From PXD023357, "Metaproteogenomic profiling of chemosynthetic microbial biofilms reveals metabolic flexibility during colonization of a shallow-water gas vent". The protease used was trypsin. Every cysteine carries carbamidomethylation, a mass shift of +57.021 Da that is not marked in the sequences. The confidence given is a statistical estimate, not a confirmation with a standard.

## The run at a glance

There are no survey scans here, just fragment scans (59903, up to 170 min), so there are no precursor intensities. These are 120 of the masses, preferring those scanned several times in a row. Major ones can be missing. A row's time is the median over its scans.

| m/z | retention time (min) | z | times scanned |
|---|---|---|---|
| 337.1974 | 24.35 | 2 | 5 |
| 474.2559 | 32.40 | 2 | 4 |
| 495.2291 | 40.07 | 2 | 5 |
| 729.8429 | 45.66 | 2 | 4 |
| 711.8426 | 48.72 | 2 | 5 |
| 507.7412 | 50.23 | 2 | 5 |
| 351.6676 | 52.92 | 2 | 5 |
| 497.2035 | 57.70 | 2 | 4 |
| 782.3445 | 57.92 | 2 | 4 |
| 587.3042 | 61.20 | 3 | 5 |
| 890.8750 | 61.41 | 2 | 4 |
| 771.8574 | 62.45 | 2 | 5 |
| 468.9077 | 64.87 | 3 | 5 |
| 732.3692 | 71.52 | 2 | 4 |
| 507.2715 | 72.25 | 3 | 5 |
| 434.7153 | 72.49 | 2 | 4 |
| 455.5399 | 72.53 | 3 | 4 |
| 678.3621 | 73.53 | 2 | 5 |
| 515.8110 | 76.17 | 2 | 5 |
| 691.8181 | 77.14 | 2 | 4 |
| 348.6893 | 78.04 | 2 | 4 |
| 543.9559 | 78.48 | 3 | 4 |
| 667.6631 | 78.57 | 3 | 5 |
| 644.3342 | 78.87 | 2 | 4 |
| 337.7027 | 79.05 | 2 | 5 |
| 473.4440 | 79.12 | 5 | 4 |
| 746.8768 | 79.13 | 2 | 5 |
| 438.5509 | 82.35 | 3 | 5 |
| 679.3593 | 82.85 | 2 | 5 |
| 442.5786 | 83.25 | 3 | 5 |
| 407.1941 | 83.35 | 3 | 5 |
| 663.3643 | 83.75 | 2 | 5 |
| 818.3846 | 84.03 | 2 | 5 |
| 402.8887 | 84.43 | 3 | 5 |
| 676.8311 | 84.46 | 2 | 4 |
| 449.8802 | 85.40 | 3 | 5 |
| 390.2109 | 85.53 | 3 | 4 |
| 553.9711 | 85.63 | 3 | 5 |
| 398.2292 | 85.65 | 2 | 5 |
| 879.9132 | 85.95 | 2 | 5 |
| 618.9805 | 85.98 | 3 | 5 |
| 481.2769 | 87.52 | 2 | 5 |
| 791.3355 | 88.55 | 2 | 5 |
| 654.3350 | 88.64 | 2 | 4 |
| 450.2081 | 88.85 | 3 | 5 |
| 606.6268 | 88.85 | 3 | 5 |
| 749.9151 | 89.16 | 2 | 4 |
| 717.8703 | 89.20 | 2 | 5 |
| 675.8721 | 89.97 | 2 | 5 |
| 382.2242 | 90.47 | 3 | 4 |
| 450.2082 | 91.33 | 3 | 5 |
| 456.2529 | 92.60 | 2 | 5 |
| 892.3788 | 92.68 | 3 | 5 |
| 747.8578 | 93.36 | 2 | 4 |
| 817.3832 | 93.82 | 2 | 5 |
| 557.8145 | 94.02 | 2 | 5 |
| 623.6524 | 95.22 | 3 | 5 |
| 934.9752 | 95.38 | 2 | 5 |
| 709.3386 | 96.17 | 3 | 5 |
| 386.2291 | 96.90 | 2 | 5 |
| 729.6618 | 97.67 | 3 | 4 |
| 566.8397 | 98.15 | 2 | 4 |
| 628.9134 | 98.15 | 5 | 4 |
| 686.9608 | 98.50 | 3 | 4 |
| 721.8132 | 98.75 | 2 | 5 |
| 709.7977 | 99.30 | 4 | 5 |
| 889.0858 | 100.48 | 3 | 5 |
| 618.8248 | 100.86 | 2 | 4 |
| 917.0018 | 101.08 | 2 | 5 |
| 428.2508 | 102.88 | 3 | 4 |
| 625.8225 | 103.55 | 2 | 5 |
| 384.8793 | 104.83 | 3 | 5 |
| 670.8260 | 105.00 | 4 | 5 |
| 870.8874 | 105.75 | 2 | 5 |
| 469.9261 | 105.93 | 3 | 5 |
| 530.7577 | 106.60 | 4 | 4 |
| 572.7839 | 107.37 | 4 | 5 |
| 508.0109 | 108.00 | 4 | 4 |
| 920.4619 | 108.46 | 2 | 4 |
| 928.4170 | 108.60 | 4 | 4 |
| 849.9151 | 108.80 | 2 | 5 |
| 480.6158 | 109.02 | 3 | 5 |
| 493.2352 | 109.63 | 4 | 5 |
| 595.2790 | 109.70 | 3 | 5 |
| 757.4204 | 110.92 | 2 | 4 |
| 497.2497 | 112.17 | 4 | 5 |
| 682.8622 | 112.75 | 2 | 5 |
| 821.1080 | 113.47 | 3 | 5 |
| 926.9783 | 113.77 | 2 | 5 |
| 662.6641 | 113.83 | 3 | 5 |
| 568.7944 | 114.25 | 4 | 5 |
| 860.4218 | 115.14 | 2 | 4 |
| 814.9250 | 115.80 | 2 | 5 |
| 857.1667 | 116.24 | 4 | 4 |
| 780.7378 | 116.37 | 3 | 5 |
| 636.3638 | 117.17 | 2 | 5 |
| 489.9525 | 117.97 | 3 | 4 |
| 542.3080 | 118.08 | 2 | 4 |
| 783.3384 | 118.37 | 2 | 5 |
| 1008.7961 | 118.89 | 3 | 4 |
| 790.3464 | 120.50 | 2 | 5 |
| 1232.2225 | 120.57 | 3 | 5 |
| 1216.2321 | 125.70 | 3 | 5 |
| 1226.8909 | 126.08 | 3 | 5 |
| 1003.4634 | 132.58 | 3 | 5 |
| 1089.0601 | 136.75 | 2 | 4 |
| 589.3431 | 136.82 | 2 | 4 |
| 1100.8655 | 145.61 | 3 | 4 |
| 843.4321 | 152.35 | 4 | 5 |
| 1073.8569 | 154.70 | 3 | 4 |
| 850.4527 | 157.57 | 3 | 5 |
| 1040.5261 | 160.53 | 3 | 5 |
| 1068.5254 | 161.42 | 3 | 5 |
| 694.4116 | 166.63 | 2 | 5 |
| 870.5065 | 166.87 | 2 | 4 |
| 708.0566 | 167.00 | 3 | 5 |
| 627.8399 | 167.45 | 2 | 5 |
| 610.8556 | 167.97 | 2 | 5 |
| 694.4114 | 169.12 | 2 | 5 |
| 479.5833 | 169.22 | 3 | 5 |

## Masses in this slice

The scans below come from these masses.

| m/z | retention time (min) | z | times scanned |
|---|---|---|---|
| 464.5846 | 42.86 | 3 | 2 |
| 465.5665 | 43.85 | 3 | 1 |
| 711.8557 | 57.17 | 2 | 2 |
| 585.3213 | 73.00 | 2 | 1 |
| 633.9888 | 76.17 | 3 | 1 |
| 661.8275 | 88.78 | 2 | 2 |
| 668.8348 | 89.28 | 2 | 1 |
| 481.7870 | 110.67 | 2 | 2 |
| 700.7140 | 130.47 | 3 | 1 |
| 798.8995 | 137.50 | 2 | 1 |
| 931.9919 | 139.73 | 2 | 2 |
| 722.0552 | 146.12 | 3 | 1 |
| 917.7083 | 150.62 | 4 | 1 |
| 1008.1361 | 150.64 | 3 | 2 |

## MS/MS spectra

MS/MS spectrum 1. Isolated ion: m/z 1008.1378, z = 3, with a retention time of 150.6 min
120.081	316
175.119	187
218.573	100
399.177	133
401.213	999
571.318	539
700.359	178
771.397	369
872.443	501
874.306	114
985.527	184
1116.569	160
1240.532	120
Call: SAYDVTMEALEIGGFSSM(+15.99)MITAEGIPER at M+1
Est. probability: 0.45
Other possibilities: SAYDVTM(+15.99)EALEIGGFSSMMITAEGIPER at M+1 (0.40)
Explained peaks (top candidate): 120.081 -> immonium F, 175.119 -> y1, 401.213 -> y3, 571.318 -> y5, 700.359 -> y6, 771.397 -> y7, 872.443 -> y8, 985.527 -> y9, 1116.569 -> y10

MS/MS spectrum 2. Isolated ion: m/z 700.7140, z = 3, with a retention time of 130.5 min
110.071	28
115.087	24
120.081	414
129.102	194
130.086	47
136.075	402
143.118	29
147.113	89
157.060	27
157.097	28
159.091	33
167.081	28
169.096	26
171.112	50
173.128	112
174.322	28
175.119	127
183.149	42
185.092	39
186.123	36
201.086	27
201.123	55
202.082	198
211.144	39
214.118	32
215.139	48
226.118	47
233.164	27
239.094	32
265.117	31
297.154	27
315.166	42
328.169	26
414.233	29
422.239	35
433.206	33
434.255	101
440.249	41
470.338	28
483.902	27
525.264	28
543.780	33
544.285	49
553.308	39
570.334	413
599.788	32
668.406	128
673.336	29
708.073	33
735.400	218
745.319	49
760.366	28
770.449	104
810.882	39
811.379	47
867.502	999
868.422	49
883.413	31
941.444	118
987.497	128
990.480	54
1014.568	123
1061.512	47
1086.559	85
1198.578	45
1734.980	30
Call: GDKVICSINVFPSIPQAVR
Est. probability: 0.90
Explained peaks: 120.081 -> immonium F, 143.118 -> internal AV-CO, 157.097 -> internal PS-CO, 167.081 -> internal PS-H2O, 171.112 -> internal AV, 173.128 -> internal SI-CO, 175.119 -> y1, 183.149 -> internal IP-CO, 185.092 -> internal PS, 186.123 -> internal NV-CO, 201.123 -> internal SI, 211.144 -> internal IP, 214.118 -> internal NV, 226.118 -> internal PQ, 297.154 -> internal PQA, 315.166 -> internal SIN, 328.169 -> b6-H2O 2+, 414.233 -> internal SINV, 434.255 -> y8 2+, 543.780 -> b10 2+, 553.308 -> y5-NH3, 570.334 -> y5, 673.336 -> b6, 760.366 -> b7, 770.449 -> y7, 867.502 -> y8, 987.497 -> b9, 1014.568 -> y9, 1086.559 -> b10

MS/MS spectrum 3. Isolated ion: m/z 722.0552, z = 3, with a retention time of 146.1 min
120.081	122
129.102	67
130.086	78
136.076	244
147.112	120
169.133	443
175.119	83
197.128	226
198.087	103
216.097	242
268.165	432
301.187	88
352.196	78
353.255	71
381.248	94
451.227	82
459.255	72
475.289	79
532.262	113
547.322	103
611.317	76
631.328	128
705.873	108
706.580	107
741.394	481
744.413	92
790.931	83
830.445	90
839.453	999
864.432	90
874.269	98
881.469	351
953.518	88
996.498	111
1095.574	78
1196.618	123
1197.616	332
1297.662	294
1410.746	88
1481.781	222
Call: ASTGGLPVALTTVDHLVNWGR
Est. probability: 0.98
Explained peaks: 169.133 -> internal PV-CO, 175.119 -> y1, 197.128 -> internal PV, 198.087 -> internal TGG-H2O, 216.097 -> internal TGG, 268.165 -> internal GLP, 381.248 -> internal LPVA, 532.262 -> y4, 631.328 -> y5, 705.873 -> y12 2+, 741.394 -> y13 2+, 744.413 -> y6, 790.931 -> y14 2+, 830.445 -> y15-H2O 2+, 839.453 -> y15 2+, 881.469 -> y7, 996.498 -> y8, 1095.574 -> y9, 1196.618 -> y10, 1297.662 -> y11, 1410.746 -> y12, 1481.781 -> y13

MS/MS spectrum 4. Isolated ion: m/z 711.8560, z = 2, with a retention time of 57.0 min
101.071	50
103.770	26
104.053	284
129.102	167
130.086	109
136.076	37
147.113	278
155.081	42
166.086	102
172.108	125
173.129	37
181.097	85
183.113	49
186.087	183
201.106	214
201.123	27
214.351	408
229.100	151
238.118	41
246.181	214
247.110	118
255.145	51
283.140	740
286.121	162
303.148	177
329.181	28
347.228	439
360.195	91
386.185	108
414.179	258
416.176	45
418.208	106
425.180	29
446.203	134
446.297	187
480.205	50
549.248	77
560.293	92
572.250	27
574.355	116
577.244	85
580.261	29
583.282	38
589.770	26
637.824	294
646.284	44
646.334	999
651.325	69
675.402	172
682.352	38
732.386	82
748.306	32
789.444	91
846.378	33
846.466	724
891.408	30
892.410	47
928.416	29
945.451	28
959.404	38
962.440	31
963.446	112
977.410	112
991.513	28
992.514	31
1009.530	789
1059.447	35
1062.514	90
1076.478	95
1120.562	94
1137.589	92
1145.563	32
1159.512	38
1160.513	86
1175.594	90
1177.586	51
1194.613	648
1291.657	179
Call: MPGQYGNTQVTVK
Est. probability: 0.99
Explained peaks: 101.071 -> immonium Q, 104.053 -> immonium M, 129.102 -> y1-H2O, 130.086 -> y1-NH3, 136.076 -> immonium Y, 147.113 -> y1, 155.081 -> internal PG, 173.129 -> internal VT-CO, 183.113 -> internal VT-H2O, 186.087 -> internal GQ, 201.106 -> a2, 201.123 -> internal VT, 229.100 -> b2, 246.181 -> y2, 283.140 -> internal PGQ, 286.121 -> b3, 329.181 -> internal TQV, 347.228 -> y3, 386.185 -> a4, 414.179 -> b4, 446.203 -> internal PGQY, 446.297 -> y4, 549.248 -> a5, 560.293 -> y10-H2O 2+, 574.355 -> y5, 577.244 -> b5, 637.824 -> y12-NH3 2+, 646.334 -> y12 2+, 675.402 -> y6, 748.306 -> b7, 789.444 -> y7, 846.466 -> y8, 959.404 -> b9-H2O, 977.410 -> b9, 991.513 -> y9-H2O, 992.514 -> y9-H2O 13C, 1009.530 -> y9, 1059.447 -> b10-NH3, 1076.478 -> b10, 1120.562 -> y10-NH3, 1137.589 -> y10, 1159.512 -> b11-H2O, 1177.586 -> y11-NH3, 1194.613 -> y11, 1291.657 -> y12

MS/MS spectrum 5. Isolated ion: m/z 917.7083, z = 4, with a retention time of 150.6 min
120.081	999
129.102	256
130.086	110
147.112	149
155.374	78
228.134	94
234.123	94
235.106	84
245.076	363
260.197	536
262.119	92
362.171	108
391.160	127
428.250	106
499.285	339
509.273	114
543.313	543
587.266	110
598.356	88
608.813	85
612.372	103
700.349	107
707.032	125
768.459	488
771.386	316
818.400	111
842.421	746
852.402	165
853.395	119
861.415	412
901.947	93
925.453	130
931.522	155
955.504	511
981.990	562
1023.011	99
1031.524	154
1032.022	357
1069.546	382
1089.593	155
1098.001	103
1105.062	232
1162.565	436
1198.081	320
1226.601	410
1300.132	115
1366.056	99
Call: DEVKDLAALNFGADFVLQSFCHTSAYPKPADIK
Est. probability: 0.99
Explained peaks: 120.081 -> immonium F, 129.102 -> y1-H2O, 130.086 -> y1-NH3, 147.112 -> y1, 228.134 -> internal LN, 234.123 -> internal NF-CO, 235.106 -> internal SF, 245.076 -> b2, 260.197 -> y2, 262.119 -> internal NF, 362.171 -> internal DFV, 391.160 -> internal FGAD, 428.250 -> y4-H2O, 509.273 -> internal PKPAD, 543.313 -> y5, 587.266 -> b5, 608.813 -> b11 2+, 700.349 -> b6, 768.459 -> y7, 771.386 -> b7, 842.421 -> b8, 852.402 -> y15-H2O 2+, 861.415 -> y15 2+, 925.453 -> y16 2+, 931.522 -> y8, 955.504 -> b9, 981.990 -> y17 2+, 1023.011 -> y18-NH3 2+, 1031.524 -> y18 2+, 1032.022 -> y18 2+ 13C, 1069.546 -> b10, 1089.593 -> y10, 1105.062 -> y19 2+, 1162.565 -> y20 2+, 1198.081 -> y21 2+, 1226.601 -> y22 2+, 1300.132 -> y23 2+

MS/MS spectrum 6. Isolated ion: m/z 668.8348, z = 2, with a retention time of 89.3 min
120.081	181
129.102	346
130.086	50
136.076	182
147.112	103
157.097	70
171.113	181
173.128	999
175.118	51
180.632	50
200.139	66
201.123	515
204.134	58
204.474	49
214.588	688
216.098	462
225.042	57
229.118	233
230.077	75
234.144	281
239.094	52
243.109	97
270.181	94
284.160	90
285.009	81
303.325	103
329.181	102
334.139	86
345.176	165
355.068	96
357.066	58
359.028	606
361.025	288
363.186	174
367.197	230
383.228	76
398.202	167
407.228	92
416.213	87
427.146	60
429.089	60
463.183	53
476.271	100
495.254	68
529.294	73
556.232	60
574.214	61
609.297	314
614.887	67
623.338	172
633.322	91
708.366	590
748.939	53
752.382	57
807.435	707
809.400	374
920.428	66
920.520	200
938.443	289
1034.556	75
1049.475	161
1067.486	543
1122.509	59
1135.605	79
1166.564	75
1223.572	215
Call: not identified

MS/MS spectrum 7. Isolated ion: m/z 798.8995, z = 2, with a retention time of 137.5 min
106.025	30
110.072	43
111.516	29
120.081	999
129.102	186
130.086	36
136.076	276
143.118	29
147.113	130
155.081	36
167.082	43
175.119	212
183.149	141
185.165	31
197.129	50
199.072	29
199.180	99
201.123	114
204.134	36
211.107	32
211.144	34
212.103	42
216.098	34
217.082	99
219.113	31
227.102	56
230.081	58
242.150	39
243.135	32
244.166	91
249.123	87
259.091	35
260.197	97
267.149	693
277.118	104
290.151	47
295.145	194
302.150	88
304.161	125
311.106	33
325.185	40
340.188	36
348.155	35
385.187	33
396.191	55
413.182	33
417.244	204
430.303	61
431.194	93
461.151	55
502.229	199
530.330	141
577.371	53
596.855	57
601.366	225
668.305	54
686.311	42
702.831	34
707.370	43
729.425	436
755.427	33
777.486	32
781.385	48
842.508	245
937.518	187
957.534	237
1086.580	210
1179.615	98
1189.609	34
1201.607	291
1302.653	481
Call: FFTEDDIQAIIER
Est. probability: 0.95
Explained peaks: 120.081 -> immonium F, 175.119 -> y1, 242.150 -> internal IQ, 243.135 -> internal IE, 249.123 -> internal FT, 267.149 -> a2, 295.145 -> b2, 304.161 -> y2, 396.191 -> b3, 417.244 -> y3, 461.151 -> internal TEDD, 530.330 -> y4, 601.366 -> y5, 729.425 -> y6, 842.508 -> y7, 957.534 -> y8, 1201.607 -> y10, 1302.653 -> y11

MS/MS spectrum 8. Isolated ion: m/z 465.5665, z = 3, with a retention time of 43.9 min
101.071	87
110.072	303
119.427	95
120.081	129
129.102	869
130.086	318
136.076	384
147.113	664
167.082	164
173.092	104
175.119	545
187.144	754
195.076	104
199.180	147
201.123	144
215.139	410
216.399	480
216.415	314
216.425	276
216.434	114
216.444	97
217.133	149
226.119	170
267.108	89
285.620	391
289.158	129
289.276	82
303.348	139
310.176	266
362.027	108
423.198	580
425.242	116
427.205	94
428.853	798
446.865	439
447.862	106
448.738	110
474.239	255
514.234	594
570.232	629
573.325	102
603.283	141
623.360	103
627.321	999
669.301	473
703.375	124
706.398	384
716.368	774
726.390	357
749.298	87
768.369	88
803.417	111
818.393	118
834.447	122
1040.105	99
Call: HEGVM(+15.99)VVISHDR
Est. probability: 0.99
Explained peaks: 110.072 -> immonium H, 175.119 -> y1, 267.108 -> b2, 285.620 -> b5 2+, 423.198 -> b4, 427.205 -> y3, 514.234 -> y4, 570.232 -> b5, 627.321 -> y5, 669.301 -> b6, 726.390 -> y6, 768.369 -> b7

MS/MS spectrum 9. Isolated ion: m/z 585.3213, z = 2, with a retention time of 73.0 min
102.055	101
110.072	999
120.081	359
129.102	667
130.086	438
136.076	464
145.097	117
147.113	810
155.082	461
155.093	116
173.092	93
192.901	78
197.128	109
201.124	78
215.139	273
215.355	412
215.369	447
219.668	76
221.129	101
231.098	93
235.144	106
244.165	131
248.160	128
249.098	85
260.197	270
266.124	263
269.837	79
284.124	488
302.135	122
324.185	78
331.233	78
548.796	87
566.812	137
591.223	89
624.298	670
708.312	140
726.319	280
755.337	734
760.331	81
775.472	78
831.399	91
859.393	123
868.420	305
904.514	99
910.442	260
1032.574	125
Call: HQEMVTIAIK
Est. probability: 0.99
Explained peaks: 102.055 -> immonium E, 110.072 -> immonium H, 129.102 -> y1-H2O, 130.086 -> y1-NH3, 147.113 -> y1, 249.098 -> b2-NH3, 260.197 -> y2, 266.124 -> b2, 331.233 -> y3, 708.312 -> b6-H2O, 726.319 -> b6, 775.472 -> y7, 904.514 -> y8, 910.442 -> b8, 1032.574 -> y9

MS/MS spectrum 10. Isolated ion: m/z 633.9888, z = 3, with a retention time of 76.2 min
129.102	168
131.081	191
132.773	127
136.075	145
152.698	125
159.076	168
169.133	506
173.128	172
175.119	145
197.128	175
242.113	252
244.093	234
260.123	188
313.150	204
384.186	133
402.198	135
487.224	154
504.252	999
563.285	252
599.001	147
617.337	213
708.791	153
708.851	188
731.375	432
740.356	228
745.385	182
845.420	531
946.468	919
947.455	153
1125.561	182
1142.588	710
Call: SATAAGEGLPVTNNINTGGR
Est. probability: 0.99
Explained peaks: 131.081 -> a2, 159.076 -> b2, 169.133 -> internal PV-CO, 175.119 -> y1, 197.128 -> internal PV, 242.113 -> b3-H2O, 244.093 -> internal GEG, 260.123 -> b3, 313.150 -> b4-H2O, 384.186 -> b5-H2O, 402.198 -> b5, 487.224 -> y5-NH3, 504.252 -> y5, 563.285 -> y11-NH3 2+, 617.337 -> y6, 731.375 -> y7, 740.356 -> b9-H2O, 845.420 -> y8, 946.468 -> y9, 1125.561 -> y11-NH3, 1142.588 -> y11

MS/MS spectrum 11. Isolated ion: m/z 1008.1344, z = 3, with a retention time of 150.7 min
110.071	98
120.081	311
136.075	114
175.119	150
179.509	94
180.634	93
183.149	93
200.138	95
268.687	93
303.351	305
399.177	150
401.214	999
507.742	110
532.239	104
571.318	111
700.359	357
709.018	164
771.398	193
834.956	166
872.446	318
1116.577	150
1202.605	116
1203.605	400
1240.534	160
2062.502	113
Call: SAYDVTMEALEIGGFSSM(+15.99)MITAEGIPER at M+1
Est. probability: 0.45
Other possibilities: SAYDVTM(+15.99)EALEIGGFSSMMITAEGIPER at M+1 (0.40); none of these (0.15)
Explained peaks (top candidate): 120.081 -> immonium F, 136.075 -> immonium Y, 175.119 -> y1, 401.214 -> y3, 571.318 -> y5, 700.359 -> y6, 771.398 -> y7, 872.446 -> y8, 1116.577 -> y10

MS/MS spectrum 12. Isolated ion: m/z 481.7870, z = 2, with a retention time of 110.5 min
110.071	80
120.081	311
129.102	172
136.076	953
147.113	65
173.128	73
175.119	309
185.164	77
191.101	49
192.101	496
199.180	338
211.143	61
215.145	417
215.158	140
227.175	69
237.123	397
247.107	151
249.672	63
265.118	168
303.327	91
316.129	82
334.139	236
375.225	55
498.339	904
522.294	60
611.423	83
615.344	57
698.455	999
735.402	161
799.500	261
Call: YTSIPLLR
Est. probability: 0.90
Explained peaks: 136.076 -> immonium Y, 175.119 -> y1, 199.180 -> internal LL-CO, 211.143 -> internal IP, 227.175 -> internal LL, 237.123 -> a2, 247.107 -> b2-H2O, 249.672 -> y4 2+, 265.118 -> b2, 334.139 -> b3-H2O, 498.339 -> y4, 611.423 -> y5, 698.455 -> y6, 799.500 -> y7

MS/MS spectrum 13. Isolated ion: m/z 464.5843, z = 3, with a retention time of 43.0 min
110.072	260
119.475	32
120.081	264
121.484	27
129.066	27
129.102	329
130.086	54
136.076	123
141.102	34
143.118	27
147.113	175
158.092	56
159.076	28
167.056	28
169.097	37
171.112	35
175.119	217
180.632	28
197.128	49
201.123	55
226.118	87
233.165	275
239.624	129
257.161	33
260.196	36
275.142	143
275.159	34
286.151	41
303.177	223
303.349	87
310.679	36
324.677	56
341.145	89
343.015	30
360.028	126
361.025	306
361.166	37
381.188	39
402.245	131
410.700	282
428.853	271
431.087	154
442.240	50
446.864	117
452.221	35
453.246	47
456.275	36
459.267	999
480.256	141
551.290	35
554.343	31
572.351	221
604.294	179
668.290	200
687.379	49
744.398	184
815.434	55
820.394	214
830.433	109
Call: HKDVPAGDIGVGAR
Est. probability: 0.99
Explained peaks: 110.072 -> immonium H, 129.066 -> internal AG, 141.102 -> internal PA-CO, 143.118 -> internal IG-CO, 158.092 -> y1-NH3, 169.097 -> internal PA, 171.112 -> internal IG, 175.119 -> y1, 197.128 -> internal VP, 226.118 -> internal PAG, 286.151 -> y3-NH3, 303.177 -> y3, 324.677 -> b6 2+, 341.145 -> internal PAGD, 381.188 -> b3, 402.245 -> y4, 410.700 -> b8 2+, 442.240 -> y5-NH3, 459.267 -> y5, 480.256 -> b4, 572.351 -> y6, 687.379 -> y7, 744.398 -> y8, 815.434 -> y9, 820.394 -> b8

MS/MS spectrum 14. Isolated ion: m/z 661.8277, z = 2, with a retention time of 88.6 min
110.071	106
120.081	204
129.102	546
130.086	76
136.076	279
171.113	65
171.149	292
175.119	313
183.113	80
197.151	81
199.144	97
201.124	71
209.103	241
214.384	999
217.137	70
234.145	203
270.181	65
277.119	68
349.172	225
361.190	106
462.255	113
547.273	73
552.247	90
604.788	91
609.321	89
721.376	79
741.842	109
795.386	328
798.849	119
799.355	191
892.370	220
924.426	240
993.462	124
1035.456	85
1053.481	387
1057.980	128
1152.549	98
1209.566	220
Call: LGVEEGEFIDSK
Est. probability: 0.99
Explained peaks: 120.081 -> immonium F, 129.102 -> y1-H2O, 130.086 -> y1-NH3, 171.113 -> b2, 234.145 -> y2, 270.181 -> b3, 349.172 -> y3, 462.255 -> y4, 609.321 -> y5, 795.386 -> y7, 924.426 -> y8, 1035.456 -> y9-H2O, 1053.481 -> y9, 1152.549 -> y10, 1209.566 -> y11

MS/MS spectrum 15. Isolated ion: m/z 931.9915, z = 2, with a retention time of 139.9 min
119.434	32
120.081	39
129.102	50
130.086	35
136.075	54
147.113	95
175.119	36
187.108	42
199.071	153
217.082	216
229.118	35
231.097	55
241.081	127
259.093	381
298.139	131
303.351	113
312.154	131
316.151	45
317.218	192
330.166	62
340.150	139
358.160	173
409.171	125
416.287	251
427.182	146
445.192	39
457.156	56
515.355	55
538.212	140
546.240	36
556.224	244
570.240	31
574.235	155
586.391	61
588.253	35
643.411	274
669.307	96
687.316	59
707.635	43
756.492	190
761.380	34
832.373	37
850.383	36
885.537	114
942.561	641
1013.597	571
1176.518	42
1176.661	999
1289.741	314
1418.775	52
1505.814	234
Call: EEVSEIYAGEIGAVVGLK
Est. probability: 0.99
Explained peaks: 129.102 -> y1-H2O, 130.086 -> y1-NH3, 136.075 -> immonium Y, 147.113 -> y1, 187.108 -> internal VS, 199.071 -> internal SE-H2O, 217.082 -> internal SE, 229.118 -> internal EV, 231.097 -> a2, 241.081 -> b2-H2O, 259.093 -> b2, 298.139 -> internal EVS-H2O, 316.151 -> internal EVS, 317.218 -> y3, 330.166 -> a3, 340.150 -> b3-H2O, 358.160 -> b3, 416.287 -> y4, 427.182 -> b4-H2O, 445.192 -> b4, 515.355 -> y5, 546.240 -> a5, 556.224 -> b5-H2O, 574.235 -> b5, 586.391 -> y6, 643.411 -> y7, 669.307 -> b6-H2O, 687.316 -> b6, 756.492 -> y8, 832.373 -> b7-H2O, 850.383 -> b7, 885.537 -> y9, 942.561 -> y10, 1013.597 -> y11, 1176.661 -> y12, 1289.741 -> y13, 1418.775 -> y14, 1505.814 -> y15

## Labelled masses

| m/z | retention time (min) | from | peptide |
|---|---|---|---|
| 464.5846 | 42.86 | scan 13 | HKDVPAGDIGVGAR |
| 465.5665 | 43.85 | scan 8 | HEGVM(+15.99)VVISHDR |
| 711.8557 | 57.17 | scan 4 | MPGQYGNTQVTVK |
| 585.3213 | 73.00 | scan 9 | HQEMVTIAIK |
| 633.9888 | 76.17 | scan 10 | SATAAGEGLPVTNNINTGGR |
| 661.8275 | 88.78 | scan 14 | LGVEEGEFIDSK |
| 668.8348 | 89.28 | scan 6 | not assigned |
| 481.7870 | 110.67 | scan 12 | YTSIPLLR |
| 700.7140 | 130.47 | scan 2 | GDKVICSINVFPSIPQAVR |
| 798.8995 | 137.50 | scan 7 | FFTEDDIQAIIER |
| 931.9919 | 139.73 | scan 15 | EEVSEIYAGEIGAVVGLK |
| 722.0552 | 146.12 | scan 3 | ASTGGLPVALTTVDHLVNWGR |
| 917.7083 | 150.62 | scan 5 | DEVKDLAALNFGADFVLQSFCHTSAYPKPADIK |
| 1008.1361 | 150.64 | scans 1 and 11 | SAYDVTMEALEIGGFSSM(+15.99)MITAEGIPER at M+1 (site uncertain) |